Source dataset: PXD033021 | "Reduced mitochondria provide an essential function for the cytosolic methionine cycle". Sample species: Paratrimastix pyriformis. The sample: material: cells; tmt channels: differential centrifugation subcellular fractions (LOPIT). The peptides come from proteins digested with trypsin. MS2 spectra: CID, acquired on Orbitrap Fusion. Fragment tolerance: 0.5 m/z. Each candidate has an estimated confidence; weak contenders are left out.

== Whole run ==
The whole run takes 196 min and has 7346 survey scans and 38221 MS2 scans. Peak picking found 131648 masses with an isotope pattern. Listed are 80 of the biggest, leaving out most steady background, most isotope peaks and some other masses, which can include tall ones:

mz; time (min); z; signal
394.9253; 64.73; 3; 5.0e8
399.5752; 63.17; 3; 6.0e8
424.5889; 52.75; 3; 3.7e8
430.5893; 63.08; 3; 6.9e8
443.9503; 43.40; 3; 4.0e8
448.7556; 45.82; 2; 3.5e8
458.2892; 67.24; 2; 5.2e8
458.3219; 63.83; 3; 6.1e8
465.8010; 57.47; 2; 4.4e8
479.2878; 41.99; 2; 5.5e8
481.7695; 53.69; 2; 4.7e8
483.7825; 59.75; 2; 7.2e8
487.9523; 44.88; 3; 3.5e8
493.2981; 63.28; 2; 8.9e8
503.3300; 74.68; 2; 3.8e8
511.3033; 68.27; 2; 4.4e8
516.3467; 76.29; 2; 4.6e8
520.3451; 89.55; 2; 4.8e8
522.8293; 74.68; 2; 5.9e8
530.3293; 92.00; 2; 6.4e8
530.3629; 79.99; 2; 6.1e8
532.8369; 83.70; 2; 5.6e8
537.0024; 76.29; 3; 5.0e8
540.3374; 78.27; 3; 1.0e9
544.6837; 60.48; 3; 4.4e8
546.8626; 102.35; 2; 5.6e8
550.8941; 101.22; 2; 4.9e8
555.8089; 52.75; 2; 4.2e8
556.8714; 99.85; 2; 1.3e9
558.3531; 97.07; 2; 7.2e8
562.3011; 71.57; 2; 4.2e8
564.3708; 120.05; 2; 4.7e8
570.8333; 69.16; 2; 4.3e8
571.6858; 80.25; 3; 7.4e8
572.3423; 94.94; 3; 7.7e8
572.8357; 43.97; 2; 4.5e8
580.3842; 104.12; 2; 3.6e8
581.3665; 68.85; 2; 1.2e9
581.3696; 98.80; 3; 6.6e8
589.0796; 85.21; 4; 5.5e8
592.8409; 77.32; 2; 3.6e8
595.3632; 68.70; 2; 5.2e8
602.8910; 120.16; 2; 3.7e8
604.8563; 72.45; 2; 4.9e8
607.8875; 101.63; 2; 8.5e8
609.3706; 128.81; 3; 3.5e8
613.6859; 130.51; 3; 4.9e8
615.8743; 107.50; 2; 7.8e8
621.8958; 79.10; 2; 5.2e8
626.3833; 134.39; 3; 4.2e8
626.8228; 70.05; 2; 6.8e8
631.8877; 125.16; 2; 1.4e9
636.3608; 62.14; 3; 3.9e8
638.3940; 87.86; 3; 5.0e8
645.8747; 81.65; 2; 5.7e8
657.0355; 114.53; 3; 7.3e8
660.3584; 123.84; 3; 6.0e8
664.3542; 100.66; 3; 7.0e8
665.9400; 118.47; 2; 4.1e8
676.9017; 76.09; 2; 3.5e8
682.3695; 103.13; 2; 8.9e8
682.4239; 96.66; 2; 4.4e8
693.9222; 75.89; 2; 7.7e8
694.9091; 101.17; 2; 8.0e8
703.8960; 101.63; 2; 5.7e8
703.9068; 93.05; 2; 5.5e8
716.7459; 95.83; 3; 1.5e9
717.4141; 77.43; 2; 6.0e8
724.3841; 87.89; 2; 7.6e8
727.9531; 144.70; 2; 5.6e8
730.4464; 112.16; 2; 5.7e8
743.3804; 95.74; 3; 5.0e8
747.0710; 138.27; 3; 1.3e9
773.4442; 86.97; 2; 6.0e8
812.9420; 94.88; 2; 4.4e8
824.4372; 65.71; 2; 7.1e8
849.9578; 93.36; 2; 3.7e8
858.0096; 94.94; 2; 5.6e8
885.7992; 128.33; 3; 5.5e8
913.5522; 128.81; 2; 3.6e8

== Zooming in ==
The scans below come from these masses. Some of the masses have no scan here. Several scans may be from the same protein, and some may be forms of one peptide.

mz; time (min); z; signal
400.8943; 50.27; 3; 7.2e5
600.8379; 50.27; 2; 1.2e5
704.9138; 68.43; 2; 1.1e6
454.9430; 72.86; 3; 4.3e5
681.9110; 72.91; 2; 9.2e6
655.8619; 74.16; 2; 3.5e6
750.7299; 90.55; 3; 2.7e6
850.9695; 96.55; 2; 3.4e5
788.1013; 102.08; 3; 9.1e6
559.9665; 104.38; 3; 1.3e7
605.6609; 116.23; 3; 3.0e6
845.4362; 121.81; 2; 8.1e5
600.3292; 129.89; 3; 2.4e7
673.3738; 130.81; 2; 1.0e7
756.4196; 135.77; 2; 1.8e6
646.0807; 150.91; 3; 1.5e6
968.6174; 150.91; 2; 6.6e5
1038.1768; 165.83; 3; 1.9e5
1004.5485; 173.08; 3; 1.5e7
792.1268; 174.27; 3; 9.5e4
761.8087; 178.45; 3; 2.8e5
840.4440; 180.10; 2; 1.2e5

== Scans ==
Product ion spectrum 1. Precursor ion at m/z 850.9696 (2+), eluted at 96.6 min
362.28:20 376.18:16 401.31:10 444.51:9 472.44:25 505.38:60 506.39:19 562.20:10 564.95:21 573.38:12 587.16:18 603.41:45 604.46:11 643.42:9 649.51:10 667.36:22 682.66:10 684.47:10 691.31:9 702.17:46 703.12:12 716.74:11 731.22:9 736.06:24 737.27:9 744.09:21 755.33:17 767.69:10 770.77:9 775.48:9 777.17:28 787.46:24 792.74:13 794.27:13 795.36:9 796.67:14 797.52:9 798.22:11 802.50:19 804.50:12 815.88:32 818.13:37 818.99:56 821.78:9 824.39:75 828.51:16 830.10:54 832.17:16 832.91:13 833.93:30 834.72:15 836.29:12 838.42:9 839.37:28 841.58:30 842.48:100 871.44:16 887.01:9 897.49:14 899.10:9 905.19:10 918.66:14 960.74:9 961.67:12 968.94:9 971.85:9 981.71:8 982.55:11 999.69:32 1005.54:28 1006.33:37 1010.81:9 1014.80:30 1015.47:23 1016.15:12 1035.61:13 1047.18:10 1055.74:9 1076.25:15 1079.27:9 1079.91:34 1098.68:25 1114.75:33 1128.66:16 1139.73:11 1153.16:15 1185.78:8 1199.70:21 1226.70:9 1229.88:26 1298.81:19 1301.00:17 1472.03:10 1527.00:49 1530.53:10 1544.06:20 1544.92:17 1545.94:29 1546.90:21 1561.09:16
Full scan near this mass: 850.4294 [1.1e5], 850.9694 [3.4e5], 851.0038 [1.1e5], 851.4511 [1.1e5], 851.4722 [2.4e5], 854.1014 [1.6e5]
Ranked matches:
1. (+229.16)-GNAMVQANIAVIDR (secure)
Protein: Pyruvate:ferredoxin oxidoreductase (PAPYR_7937, A0ABQ8UEB4)
Ions assigned: y5 (573.38), y8 (871.44), y9 (999.69), y10 (1098.68), y11 (1229.88), y12 (1301.00), b2 (401.31), b3 (472.44), b4 (603.41), b8 (1015.47), b9 (1128.66), b10 (1199.70), b11 (1298.81), b13 (1527.00), b5-H2O (684.47), a3 (444.51), a6 (802.50), b4 iso1 (604.46)

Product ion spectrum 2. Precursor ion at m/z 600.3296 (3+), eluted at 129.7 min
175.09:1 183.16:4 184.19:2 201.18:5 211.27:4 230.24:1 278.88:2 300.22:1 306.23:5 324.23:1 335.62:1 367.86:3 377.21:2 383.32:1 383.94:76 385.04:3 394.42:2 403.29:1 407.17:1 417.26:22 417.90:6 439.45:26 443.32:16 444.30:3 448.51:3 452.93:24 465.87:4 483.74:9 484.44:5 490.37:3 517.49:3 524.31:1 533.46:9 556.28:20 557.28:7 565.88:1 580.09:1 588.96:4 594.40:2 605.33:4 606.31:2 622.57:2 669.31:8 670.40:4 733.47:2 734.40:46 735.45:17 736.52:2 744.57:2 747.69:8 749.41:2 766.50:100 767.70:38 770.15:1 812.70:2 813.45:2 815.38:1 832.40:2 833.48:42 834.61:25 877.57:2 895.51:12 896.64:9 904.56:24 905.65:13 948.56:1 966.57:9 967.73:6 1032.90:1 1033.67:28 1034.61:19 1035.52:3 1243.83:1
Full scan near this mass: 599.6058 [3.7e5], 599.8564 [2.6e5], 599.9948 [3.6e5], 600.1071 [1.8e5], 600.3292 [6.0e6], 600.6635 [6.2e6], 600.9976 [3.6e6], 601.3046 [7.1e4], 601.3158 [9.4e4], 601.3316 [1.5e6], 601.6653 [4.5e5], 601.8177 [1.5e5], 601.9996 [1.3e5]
Ranked matches:
1. (+229.16)-FLDEVAEPILHMR (secure)
Protein: Pyruvate:ferredoxin oxidoreductase (PAPYR_7937, A0ABQ8UEB4)
Ions assigned: y2 (306.23), y3 (443.32), y4 (556.28), y5 (669.31), y6 (766.50), y6^2 (383.94), y7 (895.51), y7^2 (448.51), y8 (966.57), y8^2 (483.74), y9^2 (533.46), b2 (490.37), b3 (605.33), b4 (734.40), b5 (833.48), b5^2 (417.26), b6 (904.56), b6^2 (452.93), b7 (1033.67), b7^2 (517.49), b9^2 (622.57), b11^2 (747.69), y7-H2O^2 (439.45), y10-H2O^2 (588.96), precursor-H2O^3 (594.40), y3 iso1 (444.30), y4 iso1 (557.28), b3 iso1 (606.31), y5 iso1 (670.40), b4 iso1 (735.45), y6 iso1 (767.70), b5 iso1 (834.61), b6 iso1 (905.65), y8 iso1 (967.73), b7 iso1 (1034.61)

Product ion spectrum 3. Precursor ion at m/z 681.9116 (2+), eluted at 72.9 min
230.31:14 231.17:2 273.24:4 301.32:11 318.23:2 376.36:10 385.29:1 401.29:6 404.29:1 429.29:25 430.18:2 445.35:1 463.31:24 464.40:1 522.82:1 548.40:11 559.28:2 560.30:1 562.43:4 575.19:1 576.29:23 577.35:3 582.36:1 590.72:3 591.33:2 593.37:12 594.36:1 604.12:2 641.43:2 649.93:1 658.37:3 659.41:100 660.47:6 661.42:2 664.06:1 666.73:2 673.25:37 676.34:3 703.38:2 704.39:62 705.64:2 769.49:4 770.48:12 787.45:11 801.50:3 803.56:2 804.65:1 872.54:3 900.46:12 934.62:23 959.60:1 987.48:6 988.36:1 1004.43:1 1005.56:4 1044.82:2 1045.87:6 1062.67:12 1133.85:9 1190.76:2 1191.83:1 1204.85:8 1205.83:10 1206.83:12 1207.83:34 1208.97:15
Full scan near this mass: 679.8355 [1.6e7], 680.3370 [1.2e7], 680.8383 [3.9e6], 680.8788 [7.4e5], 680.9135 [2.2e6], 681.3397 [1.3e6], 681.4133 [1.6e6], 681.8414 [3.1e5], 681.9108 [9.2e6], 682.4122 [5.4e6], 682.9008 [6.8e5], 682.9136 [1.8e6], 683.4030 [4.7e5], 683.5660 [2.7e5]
Ranked matches:
1. (+229.16)-AQFQPVSK(+229.16) (secure)
Protein: Pyruvate:ferredoxin oxidoreductase (PAPYR_7937, A0ABQ8UEB4)
Ions assigned: y1 (376.36), y2 (463.31), y3 (562.43), y4 (659.41), y5 (787.45), y6 (934.62), y7 (1062.67), b1 (301.32), b2 (429.29), b3 (576.29), b4 (704.39), b5 (801.50), b6 (900.46), b7 (987.48), y5-H2O (769.49), y5-NH3 (770.48), a1 (273.24), a2 (401.29), a3 (548.40), a4 (676.34), a6 (872.54), precursor-H2O^2 (673.25), b2 iso1 (430.18), y2 iso1 (464.40), b3 iso1 (577.35), y4 iso1 (660.47), b7 iso1 (988.36)

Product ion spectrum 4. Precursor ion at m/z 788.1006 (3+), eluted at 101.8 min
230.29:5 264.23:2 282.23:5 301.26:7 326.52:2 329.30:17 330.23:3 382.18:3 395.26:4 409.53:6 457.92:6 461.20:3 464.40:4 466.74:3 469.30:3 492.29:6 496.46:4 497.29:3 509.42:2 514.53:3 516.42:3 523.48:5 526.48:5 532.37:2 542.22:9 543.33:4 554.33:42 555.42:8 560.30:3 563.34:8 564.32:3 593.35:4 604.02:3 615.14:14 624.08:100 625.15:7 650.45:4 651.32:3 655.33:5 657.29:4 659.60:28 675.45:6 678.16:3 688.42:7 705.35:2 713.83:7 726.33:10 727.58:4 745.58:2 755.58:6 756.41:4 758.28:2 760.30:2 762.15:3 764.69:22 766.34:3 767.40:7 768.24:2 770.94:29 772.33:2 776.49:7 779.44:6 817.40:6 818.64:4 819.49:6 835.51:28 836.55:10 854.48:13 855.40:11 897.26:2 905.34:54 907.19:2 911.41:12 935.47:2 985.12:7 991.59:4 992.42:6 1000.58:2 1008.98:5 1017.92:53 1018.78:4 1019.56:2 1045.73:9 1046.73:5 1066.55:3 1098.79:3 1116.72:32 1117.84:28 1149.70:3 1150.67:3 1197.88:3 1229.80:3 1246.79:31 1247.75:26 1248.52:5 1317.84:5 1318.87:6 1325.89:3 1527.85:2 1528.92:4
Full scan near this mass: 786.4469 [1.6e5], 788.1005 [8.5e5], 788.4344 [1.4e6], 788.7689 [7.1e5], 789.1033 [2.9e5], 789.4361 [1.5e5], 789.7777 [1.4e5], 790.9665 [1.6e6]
Ranked matches:
1. (+229.16)-VPQPPSPIAPGTHQALFYGR (secure)
Protein: Pyruvate:ferredoxin oxidoreductase (PAPYR_7937, A0ABQ8UEB4)
Ions assigned: y3 (395.26), y4 (542.22), y5 (655.33), y6 (726.33), y7 (854.48), y8 (991.59), y10 (1149.70), y11 (1246.79), y11^2 (624.08), y12 (1317.84), y12^2 (659.60), y14 (1527.85), y14^2 (764.69), y17^2 (905.34), y19^2 (1017.92), b1 (329.30), b3 (554.33), b6 (835.51), b8 (1045.73), b9 (1116.72), b16^2 (911.41), a1 (301.26), a3 (526.48), y4 iso1 (543.33), b3 iso1 (555.42), b6 iso1 (836.55), b8 iso1 (1046.73), b9 iso1 (1117.84), y11 iso1 (1247.75)

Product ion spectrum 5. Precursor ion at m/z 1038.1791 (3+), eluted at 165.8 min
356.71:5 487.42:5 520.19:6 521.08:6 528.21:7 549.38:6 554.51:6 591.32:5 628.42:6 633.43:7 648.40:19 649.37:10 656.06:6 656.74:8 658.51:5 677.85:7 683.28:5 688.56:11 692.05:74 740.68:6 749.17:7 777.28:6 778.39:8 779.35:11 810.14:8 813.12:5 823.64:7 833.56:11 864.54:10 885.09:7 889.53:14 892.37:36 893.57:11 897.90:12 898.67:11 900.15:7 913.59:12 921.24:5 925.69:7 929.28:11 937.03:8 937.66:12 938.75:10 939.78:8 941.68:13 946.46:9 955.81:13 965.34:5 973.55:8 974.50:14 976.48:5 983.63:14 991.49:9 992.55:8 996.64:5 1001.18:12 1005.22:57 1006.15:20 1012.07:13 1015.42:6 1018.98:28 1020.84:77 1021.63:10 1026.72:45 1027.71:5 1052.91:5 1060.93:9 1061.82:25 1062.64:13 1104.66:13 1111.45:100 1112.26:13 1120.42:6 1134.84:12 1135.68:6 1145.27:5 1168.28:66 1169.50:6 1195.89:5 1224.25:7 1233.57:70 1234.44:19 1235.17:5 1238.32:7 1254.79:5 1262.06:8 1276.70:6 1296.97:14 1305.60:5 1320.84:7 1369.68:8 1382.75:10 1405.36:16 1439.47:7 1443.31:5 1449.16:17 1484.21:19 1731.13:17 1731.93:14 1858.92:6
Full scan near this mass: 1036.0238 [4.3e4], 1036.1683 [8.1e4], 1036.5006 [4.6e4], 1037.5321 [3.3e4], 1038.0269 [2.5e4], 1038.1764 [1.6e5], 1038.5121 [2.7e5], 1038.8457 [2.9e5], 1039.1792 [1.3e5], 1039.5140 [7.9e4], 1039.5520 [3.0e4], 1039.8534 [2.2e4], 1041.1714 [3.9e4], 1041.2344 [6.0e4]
Ranked matches:
1. (+229.16)-VYHTVDYFGAPDAEDVLVLMGSGAASAQ (secure)
Protein: Pyruvate:ferredoxin oxidoreductase (PAPYR_7937, A0ABQ8UEB4)
Ions assigned: y7 (591.32), y8 (648.40), y9 (779.35), y10 (892.37), y11 (991.49), y12 (1104.66), y18 (1731.13), y20 (1858.92), b7^2 (554.51), b8 (1254.79), b9^2 (656.74), b10 (1382.75), b10^2 (692.05), b11^2 (740.68), b13^2 (833.56), b14^2 (897.90), b15^2 (955.81), b16^2 (1005.22), b17^2 (1061.82), b18^2 (1111.45), b20^2 (1233.57), b21^2 (1262.06), b27^2 (1484.21), y11-H2O (973.55), y11-NH3 (974.50), b15-H2O^2 (946.46), b20-H2O^2 (1224.25), y8 iso1 (649.37), y18 iso1 (1731.93)

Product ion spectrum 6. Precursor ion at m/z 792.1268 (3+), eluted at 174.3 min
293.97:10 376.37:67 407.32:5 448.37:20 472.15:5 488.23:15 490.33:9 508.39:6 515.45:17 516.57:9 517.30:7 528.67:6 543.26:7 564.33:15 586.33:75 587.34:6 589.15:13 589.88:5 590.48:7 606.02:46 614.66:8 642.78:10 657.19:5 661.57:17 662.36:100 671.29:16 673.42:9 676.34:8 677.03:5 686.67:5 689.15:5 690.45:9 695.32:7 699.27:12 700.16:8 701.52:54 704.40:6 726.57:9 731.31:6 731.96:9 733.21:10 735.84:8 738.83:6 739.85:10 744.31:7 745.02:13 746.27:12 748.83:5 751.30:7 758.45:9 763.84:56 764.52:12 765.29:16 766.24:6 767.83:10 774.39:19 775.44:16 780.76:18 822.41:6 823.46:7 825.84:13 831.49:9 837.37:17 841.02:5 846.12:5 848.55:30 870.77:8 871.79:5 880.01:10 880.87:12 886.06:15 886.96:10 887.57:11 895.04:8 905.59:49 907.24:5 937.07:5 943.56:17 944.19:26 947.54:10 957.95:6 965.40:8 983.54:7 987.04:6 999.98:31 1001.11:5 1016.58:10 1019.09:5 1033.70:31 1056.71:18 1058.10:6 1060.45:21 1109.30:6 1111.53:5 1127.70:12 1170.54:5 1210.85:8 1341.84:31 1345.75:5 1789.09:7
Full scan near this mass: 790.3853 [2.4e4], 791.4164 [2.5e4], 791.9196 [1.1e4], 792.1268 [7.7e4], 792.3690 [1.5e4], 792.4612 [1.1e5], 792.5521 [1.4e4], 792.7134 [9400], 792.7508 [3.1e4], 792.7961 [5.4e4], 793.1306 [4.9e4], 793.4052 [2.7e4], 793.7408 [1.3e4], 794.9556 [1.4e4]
Ranked matches:
1. (+229.16)-TLVN(+0.98)GDLLATIQGFDPIK(+229.16) (probable)
Protein: Uncharacterized protein (PAPYR_6005, A0ABQ8UGD1)
Ions assigned: y1 (376.37), y3 (586.33), y3^2 (293.97), y4 (701.52), y5 (848.55), y6 (905.59), y7 (1033.70), y7^2 (517.30), b7 (943.56), b8 (1056.71), b9 (1127.70), b9^2 (564.33), b11 (1341.84), b13^2 (763.84), b15 (1789.09), b15^2 (895.04), b17^2 (999.98), y5-NH3 (831.49), y6-H2O (887.57), y7-NH3 (1016.58), b10-H2O^2 (606.02), b11-H2O^2 (662.36), b12-H2O^2 (726.57), b15-H2O^2 (886.06), a3 (515.45), y3 iso1 (587.34)

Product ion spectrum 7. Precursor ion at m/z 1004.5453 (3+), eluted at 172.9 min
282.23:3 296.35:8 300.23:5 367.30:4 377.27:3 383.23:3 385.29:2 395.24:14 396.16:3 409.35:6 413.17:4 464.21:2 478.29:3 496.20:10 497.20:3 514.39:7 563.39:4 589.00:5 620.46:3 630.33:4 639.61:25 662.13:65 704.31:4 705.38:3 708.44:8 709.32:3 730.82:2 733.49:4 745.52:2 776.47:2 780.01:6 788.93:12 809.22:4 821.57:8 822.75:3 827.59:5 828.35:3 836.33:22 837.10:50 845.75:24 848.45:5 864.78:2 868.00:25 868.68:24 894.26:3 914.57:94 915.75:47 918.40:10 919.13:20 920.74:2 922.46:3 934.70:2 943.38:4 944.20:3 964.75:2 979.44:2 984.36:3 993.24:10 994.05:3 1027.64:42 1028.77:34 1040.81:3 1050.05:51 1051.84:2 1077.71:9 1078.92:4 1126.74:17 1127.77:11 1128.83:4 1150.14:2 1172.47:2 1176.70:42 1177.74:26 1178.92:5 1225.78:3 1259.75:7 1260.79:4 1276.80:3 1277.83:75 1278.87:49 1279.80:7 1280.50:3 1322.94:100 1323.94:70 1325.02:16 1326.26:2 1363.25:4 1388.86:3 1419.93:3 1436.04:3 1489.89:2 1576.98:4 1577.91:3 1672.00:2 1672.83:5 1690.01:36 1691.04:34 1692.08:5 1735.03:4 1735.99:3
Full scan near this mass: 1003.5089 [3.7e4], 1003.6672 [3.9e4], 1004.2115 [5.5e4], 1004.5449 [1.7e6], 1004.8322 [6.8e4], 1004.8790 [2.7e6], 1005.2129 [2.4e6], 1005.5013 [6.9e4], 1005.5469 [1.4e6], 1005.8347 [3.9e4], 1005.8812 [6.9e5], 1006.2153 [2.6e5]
Ranked matches:
1. (+229.16)-FSVGLDNDVTPDSLPVVLPLSEEALR (secure)
Protein: Pyruvate:ferredoxin oxidoreductase (PAPYR_7937, A0ABQ8UEB4)
Ions assigned: y7^2 (409.35), y8 (914.57), y9 (1027.64), y9^2 (514.39), y10 (1126.74), y11 (1225.78), y12 (1322.94), y12^2 (662.13), y13 (1436.04), y16 (1735.03), y16^2 (868.00), y17^2 (918.40), b1 (377.27), b3 (563.39), b4 (620.46), b5 (733.49), b8 (1077.71), b9 (1176.70), b10 (1277.83), b10^2 (639.61), b12 (1489.89), b13 (1576.98), b13^2 (788.93), b14 (1690.01), b14^2 (845.75), b17^2 (993.24), b18^2 (1050.05), b10-H2O (1259.75), b13-H2O^2 (780.01), y8 iso1 (915.75), y9 iso1 (1028.77), y10 iso1 (1127.77), b9 iso1 (1177.74), b10 iso1 (1278.87), y12 iso1 (1323.94), b13 iso1 (1577.91), b14 iso1 (1691.04), y16 iso1 (1735.99)

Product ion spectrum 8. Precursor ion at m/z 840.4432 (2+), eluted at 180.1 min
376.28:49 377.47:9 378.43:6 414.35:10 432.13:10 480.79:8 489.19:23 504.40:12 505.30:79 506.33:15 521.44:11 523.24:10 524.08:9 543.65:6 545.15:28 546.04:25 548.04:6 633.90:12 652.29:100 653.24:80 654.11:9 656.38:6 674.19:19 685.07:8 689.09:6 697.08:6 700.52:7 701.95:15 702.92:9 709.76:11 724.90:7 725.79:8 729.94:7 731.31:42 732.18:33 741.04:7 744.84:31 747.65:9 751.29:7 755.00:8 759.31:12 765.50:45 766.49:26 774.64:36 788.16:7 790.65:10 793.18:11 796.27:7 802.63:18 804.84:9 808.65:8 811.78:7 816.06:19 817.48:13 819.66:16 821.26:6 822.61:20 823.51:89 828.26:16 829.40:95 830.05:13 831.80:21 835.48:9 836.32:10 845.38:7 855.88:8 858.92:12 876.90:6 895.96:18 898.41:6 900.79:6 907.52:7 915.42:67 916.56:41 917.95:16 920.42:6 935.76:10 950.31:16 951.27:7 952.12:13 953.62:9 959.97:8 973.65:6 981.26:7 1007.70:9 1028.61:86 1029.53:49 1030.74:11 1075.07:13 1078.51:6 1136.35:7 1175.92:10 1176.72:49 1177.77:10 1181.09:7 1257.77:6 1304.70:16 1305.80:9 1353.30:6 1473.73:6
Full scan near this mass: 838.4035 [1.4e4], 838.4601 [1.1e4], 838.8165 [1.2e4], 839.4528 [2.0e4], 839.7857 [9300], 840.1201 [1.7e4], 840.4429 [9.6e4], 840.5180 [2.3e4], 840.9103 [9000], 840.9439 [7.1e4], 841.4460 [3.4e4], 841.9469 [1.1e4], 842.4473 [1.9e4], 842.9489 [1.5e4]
Ranked matches:
1. (+42.01)-MEELEGLAIFEK(+229.16) (secure)
Protein: FAM45 family protein (PAPYR_4266, A0ABQ8UK09)
Ions assigned: y1 (376.28), y2 (505.30), y3 (652.29), y4 (765.50), b3 (432.13), b4 (545.15), b5 (674.19), b6 (731.31), b8 (915.42), b9 (1028.61), b11 (1304.70), b5-H2O (656.38), b8-NH3 (898.41), y1 iso1 (377.47), y2 iso1 (506.33), y4 iso1 (766.49), b8 iso1 (916.56), b9 iso1 (1029.53), b11 iso1 (1305.80)

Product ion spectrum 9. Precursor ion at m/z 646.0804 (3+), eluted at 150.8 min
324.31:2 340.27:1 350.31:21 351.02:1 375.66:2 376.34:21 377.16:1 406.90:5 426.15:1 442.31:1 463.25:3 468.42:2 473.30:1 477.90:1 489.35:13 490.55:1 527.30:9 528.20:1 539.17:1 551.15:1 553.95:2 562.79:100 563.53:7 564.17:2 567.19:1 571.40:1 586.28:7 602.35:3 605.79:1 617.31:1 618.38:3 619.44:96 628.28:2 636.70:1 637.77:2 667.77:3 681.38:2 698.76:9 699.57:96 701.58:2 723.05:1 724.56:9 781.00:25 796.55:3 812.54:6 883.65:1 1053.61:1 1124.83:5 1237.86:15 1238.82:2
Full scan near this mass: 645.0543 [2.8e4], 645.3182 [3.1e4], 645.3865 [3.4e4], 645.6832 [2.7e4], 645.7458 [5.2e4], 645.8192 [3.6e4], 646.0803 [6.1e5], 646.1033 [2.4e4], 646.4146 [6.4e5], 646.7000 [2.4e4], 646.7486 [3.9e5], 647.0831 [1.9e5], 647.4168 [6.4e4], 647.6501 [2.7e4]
Ranked matches:
1. (+229.16)-SGVLPIEQALPLLK(+229.16) (secure)
Protein: Pyruvate:ferredoxin oxidoreductase (PAPYR_7937, A0ABQ8UEB4)
Ions assigned: y1 (376.34), y2 (489.35), y3 (602.35), y4 (699.57), y4^2 (350.31), y5 (812.54), y5^2 (406.90), b4 (586.28), b6 (796.55), b7^2 (463.25), b8^2 (527.30), b9 (1124.83), b9^2 (562.79), b10 (1237.86), b10^2 (619.44), b12^2 (724.56), b13^2 (781.00), y9-H2O^2 (618.38), y1 iso1 (377.16), b10 iso1 (1238.82)

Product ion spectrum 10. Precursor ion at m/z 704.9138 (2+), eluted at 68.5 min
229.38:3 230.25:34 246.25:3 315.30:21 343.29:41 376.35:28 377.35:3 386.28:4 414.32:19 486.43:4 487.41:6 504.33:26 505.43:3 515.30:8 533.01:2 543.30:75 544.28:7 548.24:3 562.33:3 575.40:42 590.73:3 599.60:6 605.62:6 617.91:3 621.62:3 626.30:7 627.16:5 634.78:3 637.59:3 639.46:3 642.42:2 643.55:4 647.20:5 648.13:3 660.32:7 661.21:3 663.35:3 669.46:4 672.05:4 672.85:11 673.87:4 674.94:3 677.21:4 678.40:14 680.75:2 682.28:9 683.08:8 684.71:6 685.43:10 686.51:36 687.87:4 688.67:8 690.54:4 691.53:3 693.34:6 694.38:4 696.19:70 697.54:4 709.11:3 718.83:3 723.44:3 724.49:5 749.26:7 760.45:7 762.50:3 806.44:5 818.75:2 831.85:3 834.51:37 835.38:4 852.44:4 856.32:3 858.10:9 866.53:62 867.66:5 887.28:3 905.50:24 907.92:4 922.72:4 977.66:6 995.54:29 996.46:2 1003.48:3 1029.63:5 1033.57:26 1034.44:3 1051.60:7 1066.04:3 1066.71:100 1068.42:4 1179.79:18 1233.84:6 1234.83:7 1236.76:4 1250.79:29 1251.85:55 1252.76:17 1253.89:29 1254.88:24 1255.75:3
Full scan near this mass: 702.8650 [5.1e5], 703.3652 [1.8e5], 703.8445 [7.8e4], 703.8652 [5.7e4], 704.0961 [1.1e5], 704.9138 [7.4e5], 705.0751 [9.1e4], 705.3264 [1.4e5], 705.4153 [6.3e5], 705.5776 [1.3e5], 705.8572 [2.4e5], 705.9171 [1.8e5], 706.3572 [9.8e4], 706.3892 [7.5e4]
Ranked matches:
1. (+229.16)-IAEYQAQK(+229.16) (secure)
Protein: Uncharacterized protein (PAPYR_6005, A0ABQ8UGD1)
Ions assigned: y1 (376.35), y2 (504.33), y3 (575.40), y5 (866.53), y6 (995.54), y7 (1066.71), b1 (343.29), b2 (414.32), b3 (543.30), b5 (834.51), b6 (905.50), b7 (1033.57), y4-H2O (685.43), a1 (315.30), a2 (386.28), a3 (515.30), a4 (678.40), a5 (806.44), precursor-H2O^2 (696.19), y1 iso1 (377.35), y2 iso1 (505.43), b3 iso1 (544.28), b5 iso1 (835.38), y5 iso1 (867.66), y6 iso1 (996.46), b7 iso1 (1034.44)

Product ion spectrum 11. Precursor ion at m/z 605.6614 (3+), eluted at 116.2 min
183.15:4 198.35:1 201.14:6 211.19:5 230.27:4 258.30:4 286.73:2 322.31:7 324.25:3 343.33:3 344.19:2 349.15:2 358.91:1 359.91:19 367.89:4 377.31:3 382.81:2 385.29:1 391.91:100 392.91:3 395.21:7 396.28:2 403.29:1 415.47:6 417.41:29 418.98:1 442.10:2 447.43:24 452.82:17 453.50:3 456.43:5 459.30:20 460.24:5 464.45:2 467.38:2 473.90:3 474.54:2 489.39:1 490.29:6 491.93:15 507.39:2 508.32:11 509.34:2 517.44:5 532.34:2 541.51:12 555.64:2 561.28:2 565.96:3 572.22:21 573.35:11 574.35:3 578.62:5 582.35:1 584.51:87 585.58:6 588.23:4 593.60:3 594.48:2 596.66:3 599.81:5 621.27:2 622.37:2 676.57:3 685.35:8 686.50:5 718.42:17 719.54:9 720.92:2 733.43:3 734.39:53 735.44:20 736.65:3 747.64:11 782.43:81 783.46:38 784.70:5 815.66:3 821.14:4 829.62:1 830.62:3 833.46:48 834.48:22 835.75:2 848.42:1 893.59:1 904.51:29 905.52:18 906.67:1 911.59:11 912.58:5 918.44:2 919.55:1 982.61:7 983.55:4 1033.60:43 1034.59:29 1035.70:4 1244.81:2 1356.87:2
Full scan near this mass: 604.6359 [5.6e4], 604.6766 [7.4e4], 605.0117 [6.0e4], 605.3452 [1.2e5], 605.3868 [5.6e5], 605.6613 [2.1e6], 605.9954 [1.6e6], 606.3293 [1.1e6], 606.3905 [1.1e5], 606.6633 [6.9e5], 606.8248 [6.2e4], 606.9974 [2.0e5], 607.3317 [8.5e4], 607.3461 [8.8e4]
Relative to scan 2, the neutral mass is about 16.00 Da heavier. Shared peaks include scan 2's b5, b5^2, b6, b6^2, b7, b7^2, b9^2 and b11^2. Moved by the same mass, divided by the ion's charge: that scan's y3 to 459.30, y4 to 572.22, y5 to 685.35, y6 to 782.43, y6^2 to 391.91.
Ranked matches:
1. (+229.16)-FLDEVAEPILHM(+15.99)R (secure)
Protein: Pyruvate:ferredoxin oxidoreductase (PAPYR_7937, A0ABQ8UEB4)
Ions assigned: y3 (459.30), y3^2 (230.27), y4 (572.22), y4^2 (286.73), y5 (685.35), y5^2 (343.33), y6 (782.43), y6^2 (391.91), y7 (911.59), y7^2 (456.43), y8 (982.61), y8^2 (491.93), y9^2 (541.51), b1 (377.31), b2 (490.29), b4 (734.39), b5 (833.46), b5^2 (417.41), b6 (904.51), b6^2 (452.82), b7 (1033.60), b7^2 (517.44), b8^2 (565.96), b9^2 (622.37), b11^2 (747.64), b12^2 (821.14), y7-H2O^2 (447.43), b7-H2O^2 (508.32), y3 iso1 (460.24), b4 iso1 (735.44), y6 iso1 (783.46), b5 iso1 (834.48), b6 iso1 (905.52), y7 iso1 (912.58), y8 iso1 (983.55), b7 iso1 (1034.59)

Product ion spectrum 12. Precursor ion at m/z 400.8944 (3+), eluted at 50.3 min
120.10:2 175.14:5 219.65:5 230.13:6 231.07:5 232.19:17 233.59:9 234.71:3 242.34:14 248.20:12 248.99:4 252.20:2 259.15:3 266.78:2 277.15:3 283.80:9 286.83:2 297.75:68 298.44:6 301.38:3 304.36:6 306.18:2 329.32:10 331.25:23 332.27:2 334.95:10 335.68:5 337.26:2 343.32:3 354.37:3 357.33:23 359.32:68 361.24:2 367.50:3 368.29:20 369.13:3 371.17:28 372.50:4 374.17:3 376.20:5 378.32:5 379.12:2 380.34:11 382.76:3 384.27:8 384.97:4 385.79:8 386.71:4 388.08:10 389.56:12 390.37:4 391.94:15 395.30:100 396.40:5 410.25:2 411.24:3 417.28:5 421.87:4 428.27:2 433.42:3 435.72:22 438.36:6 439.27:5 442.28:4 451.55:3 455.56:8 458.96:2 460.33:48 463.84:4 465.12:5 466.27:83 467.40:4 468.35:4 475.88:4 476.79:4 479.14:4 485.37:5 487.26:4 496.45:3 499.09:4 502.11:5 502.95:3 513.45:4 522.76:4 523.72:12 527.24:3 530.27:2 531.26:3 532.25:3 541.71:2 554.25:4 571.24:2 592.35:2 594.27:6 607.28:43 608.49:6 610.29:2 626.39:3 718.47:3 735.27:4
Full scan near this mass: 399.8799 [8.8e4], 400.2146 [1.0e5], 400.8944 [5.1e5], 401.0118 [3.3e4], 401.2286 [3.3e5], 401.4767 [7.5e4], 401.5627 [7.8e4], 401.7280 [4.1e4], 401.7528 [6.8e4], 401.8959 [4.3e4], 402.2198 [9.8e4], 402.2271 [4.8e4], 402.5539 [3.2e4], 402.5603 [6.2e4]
Ranked matches:
1. (+229.16)-VHQFEVGR (secure)
Protein: Pyruvate:ferredoxin oxidoreductase (PAPYR_7937, A0ABQ8UEB4)
Ions assigned: y1 (175.14), y2 (232.19), y3 (331.25), y4 (460.33), y5 (607.28), y6^2 (368.29), b1 (329.32), b2 (466.27), b3^2 (297.75), b4^2 (371.17), b5^2 (435.72), y6-H2O^2 (359.32), a2 (438.36), precursor-H2O^3 (395.30), immonium F (120.10), b2 iso1 (467.40)

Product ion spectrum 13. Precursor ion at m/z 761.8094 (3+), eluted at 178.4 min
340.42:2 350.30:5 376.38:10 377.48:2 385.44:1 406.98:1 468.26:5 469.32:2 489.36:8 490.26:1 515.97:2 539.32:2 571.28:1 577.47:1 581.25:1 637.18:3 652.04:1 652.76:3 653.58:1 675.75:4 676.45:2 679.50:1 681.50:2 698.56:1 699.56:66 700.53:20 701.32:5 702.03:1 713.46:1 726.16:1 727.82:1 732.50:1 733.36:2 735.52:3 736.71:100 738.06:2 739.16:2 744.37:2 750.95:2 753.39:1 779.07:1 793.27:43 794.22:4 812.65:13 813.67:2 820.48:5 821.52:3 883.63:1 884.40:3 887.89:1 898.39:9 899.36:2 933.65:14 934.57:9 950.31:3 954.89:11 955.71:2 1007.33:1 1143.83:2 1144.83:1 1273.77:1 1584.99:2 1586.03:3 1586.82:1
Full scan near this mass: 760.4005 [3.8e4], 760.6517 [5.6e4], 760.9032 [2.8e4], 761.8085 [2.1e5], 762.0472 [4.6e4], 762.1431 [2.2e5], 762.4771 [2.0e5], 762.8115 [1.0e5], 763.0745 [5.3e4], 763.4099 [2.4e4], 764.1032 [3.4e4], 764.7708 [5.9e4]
Compared with scan 9, the neutral mass is about 347.19 Da heavier. Recurring here: that scan's y1, y2, y4, y4^2 and y5. Shifted by that mass, divided by the ion's charge: that scan's b4 to 933.65 (b7 here), b6 to 1143.83 (b9 here), b7^2 to 637.18 (b10^2 here), b9^2 to 736.71 (b12^2 here), b10 to 1584.99 (b13 here).
Ranked matches:
1. (+229.16)-FSLSGVLPIEQALPLLK(+229.16) (secure)
Protein: Pyruvate:ferredoxin oxidoreductase (PAPYR_7937, A0ABQ8UEB4)
Ions assigned: y1 (376.38), y2 (489.36), y4 (699.56), y4^2 (350.30), y5 (812.65), b6 (820.48), b7 (933.65), b8^2 (515.97), b9 (1143.83), b10^2 (637.18), b12^2 (736.71), b13 (1584.99), b13^2 (793.27), b15^2 (898.39), b16^2 (954.89), y4-H2O (681.50), y1 iso1 (377.48), y2 iso1 (490.26), y4 iso1 (700.53), y5 iso1 (813.67), b6 iso1 (821.52), b7 iso1 (934.57), b9 iso1 (1144.83)

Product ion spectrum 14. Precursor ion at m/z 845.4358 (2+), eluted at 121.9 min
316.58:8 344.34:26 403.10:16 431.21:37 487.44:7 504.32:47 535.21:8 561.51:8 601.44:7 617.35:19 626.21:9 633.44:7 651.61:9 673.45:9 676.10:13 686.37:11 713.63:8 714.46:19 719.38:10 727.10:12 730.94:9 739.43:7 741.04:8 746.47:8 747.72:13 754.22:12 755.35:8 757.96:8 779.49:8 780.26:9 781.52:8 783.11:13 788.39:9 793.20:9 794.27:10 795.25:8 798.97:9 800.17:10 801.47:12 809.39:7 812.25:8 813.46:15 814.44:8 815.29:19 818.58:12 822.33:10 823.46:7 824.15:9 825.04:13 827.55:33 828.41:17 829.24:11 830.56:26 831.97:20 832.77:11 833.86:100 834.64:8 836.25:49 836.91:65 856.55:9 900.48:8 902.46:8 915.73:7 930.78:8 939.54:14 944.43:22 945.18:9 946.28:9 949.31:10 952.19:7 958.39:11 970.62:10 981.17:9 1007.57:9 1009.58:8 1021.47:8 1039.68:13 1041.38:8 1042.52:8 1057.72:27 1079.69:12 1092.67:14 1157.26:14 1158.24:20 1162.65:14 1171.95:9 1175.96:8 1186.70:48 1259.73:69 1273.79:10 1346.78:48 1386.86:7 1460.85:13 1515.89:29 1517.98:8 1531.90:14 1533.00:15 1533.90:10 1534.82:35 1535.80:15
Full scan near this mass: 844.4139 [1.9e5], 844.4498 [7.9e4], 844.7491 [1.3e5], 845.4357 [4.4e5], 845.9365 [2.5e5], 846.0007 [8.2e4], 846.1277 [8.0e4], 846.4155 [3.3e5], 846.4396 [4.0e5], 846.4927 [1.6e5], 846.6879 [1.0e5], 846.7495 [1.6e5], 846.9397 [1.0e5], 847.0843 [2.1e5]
Ranked matches:
1. (+229.16)-NSPWETLESLER (secure)
Protein: Pyruvate:ferredoxin oxidoreductase (PAPYR_7937, A0ABQ8UEB4)
Ions assigned: y4 (504.32), y5 (633.44), y6 (746.47), y9 (1162.65), y10 (1259.73), y11 (1346.78), b1 (344.34), b2 (431.21), b4 (714.46), b6 (944.43), b7 (1057.72), b8 (1186.70), b9 (1273.79), b10 (1386.86), b11 (1515.89), y4-NH3 (487.44), y7-NH3 (830.56), b7-H2O (1039.68), precursor-H2O^2 (836.91)

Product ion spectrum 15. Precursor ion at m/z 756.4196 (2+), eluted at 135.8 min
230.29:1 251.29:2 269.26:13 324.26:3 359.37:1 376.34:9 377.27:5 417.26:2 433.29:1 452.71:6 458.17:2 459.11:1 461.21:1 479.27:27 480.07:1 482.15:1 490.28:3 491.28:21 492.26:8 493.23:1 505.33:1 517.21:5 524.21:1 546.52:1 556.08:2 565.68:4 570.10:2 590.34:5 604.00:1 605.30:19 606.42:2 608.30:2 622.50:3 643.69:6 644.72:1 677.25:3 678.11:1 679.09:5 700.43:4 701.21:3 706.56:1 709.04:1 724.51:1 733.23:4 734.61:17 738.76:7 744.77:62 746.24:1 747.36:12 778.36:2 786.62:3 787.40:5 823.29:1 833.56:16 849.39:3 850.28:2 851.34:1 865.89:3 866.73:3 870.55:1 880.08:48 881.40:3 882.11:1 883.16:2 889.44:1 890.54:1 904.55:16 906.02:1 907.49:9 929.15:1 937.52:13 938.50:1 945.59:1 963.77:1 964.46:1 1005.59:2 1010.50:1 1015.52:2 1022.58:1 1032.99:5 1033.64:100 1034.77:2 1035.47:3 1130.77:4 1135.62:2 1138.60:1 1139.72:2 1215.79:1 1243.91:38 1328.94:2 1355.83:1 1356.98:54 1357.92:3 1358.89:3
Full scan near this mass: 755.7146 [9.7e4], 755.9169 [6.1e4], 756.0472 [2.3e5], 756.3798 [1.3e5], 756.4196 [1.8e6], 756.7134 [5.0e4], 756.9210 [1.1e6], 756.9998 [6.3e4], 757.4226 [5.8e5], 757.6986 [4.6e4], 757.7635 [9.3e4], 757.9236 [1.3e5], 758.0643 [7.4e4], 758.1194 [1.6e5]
Against scan 2, the neutral mass is about 287.14 Da lighter. Recurring here: that scan's b2, b3, b4, b5, b6 and b7. Shifted by that mass: that scan's y4 to 269.26 (y2 here), y6 to 479.27 (y4 here).
Ranked matches:
1. (+229.16)-FLDEVAEPILH (secure)
Protein: Pyruvate:ferredoxin oxidoreductase (PAPYR_7937, A0ABQ8UEB4)
Ions assigned: y2 (269.26), y4 (479.27), y8 (907.49), y10 (1135.62), b2 (490.28), b3 (605.30), b4 (734.61), b5 (833.56), b6 (904.55), b7 (1033.64), b8 (1130.77), b9 (1243.91), b10 (1356.98), y2-H2O (251.29), y5-H2O (590.34), b7-H2O (1015.52), precursor-H2O^2 (747.36), y4 iso1 (480.07), b3 iso1 (606.42), b7 iso1 (1034.77), b10 iso1 (1357.92)

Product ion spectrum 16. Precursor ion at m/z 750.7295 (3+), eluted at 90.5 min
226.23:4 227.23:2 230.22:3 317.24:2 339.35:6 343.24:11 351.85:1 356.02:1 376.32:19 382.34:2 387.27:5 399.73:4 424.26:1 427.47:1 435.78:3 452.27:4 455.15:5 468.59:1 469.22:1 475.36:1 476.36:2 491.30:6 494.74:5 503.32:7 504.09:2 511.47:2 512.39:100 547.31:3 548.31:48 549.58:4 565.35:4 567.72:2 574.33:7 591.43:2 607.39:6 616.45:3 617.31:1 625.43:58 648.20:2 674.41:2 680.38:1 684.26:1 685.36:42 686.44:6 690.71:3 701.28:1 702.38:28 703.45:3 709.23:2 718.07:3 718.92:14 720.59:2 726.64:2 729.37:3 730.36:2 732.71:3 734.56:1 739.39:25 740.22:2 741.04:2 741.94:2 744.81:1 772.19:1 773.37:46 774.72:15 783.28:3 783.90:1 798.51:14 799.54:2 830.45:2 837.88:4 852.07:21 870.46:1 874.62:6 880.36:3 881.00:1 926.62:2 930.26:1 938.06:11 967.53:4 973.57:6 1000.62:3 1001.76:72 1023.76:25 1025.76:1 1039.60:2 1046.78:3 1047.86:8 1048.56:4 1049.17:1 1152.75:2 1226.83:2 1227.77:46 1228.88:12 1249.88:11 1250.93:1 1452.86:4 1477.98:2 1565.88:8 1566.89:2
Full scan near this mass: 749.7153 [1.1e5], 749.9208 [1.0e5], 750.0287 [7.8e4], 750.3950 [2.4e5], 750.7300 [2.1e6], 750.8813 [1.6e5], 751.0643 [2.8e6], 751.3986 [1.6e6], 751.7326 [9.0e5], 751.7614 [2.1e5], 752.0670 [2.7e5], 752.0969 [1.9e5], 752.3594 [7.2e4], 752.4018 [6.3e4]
Ranked matches:
1. (+229.16)-SWAQAPMPEPQLHGDK(+229.16) (secure)
Protein: Pyruvate:ferredoxin oxidoreductase (PAPYR_7937, A0ABQ8UEB4)
Ions assigned: y1 (376.32), y2 (491.30), y3 (548.31), y4 (685.36), y4^2 (343.24), y5 (798.51), y5^2 (399.73), y6 (926.62), y7 (1023.76), y7^2 (512.39), y8 (1152.75), y9 (1249.88), y9^2 (625.43), y11^2 (739.39), y14^2 (874.62), y15^2 (967.53), b2 (503.32), b3 (574.33), b4 (702.38), b5 (773.37), b9 (1227.77), b11 (1452.86), b12 (1565.88), b13^2 (852.07), b15^2 (938.06), y9-H2O^2 (616.45), b11-H2O^2 (718.07), a7 (973.57), b12-H2O^2 or y12^2 (774.72), y4 iso1 (686.44), b4 iso1 (703.45), y5 iso1 (799.54), b9 iso1 (1228.88), y9 iso1 (1250.93), b12 iso1 (1566.89)

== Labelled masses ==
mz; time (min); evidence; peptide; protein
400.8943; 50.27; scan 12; (+229.16)-VHQFEVGR; Pyruvate:ferredoxin oxidoreductase (A0ABQ8UEB4)
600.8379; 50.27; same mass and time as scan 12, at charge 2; (+229.16)-VHQFEVGR; Pyruvate:ferredoxin oxidoreductase (A0ABQ8UEB4)
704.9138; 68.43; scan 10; (+229.16)-IAEYQAQK(+229.16); Uncharacterized protein (A0ABQ8UGD1)
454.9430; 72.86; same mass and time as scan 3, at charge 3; (+229.16)-AQFQPVSK(+229.16); Pyruvate:ferredoxin oxidoreductase (A0ABQ8UEB4)
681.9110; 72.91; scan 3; (+229.16)-AQFQPVSK(+229.16); Pyruvate:ferredoxin oxidoreductase (A0ABQ8UEB4)
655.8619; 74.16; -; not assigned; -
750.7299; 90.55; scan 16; (+229.16)-SWAQAPMPEPQLHGDK(+229.16); Pyruvate:ferredoxin oxidoreductase (A0ABQ8UEB4)
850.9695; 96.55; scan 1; (+229.16)-GNAMVQANIAVIDR; Pyruvate:ferredoxin oxidoreductase (A0ABQ8UEB4)
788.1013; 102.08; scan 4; (+229.16)-VPQPPSPIAPGTHQALFYGR; Pyruvate:ferredoxin oxidoreductase (A0ABQ8UEB4)
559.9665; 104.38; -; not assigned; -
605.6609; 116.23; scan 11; (+229.16)-FLDEVAEPILHM(+15.99)R; Pyruvate:ferredoxin oxidoreductase (A0ABQ8UEB4)
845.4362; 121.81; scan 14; (+229.16)-NSPWETLESLER; Pyruvate:ferredoxin oxidoreductase (A0ABQ8UEB4)
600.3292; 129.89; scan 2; (+229.16)-FLDEVAEPILHMR; Pyruvate:ferredoxin oxidoreductase (A0ABQ8UEB4)
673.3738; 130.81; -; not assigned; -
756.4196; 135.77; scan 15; (+229.16)-FLDEVAEPILH; Pyruvate:ferredoxin oxidoreductase (A0ABQ8UEB4)
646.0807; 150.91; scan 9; (+229.16)-SGVLPIEQALPLLK(+229.16); Pyruvate:ferredoxin oxidoreductase (A0ABQ8UEB4)
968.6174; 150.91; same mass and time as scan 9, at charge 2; (+229.16)-SGVLPIEQALPLLK(+229.16); Pyruvate:ferredoxin oxidoreductase (A0ABQ8UEB4)
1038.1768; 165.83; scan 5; (+229.16)-VYHTVDYFGAPDAEDVLVLMGSGAASAQ; Pyruvate:ferredoxin oxidoreductase (A0ABQ8UEB4)
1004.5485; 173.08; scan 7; (+229.16)-FSVGLDNDVTPDSLPVVLPLSEEALR; Pyruvate:ferredoxin oxidoreductase (A0ABQ8UEB4)
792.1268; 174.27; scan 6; (+229.16)-TLVN(+0.98)GDLLATIQGFDPIK(+229.16); Uncharacterized protein (A0ABQ8UGD1)
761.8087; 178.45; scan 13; (+229.16)-FSLSGVLPIEQALPLLK(+229.16); Pyruvate:ferredoxin oxidoreductase (A0ABQ8UEB4)
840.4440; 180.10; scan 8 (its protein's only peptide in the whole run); (+42.01)-MEELEGLAIFEK(+229.16); FAM45 family protein (A0ABQ8UK09) (rests on one peptide)

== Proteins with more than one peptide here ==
- Scans 1, 2, 3, 4, 5, 7, 9, 11, 12, 13, 14, 15 and 16: 12 peptides of Pyruvate:ferredoxin oxidoreductase (PAPYR_7937, A0ABQ8UEB4). These scans cover residues 259-286, 427-472, 542-549, 560-571, 615-631, 642-655 and 668-704 of its 1274 residues.
- Scans 6 and 10: 2 peptides of Uncharacterized protein (PAPYR_6005, A0ABQ8UGD1). These scans cover residues 61-68 and 210-227 of its 327 residues.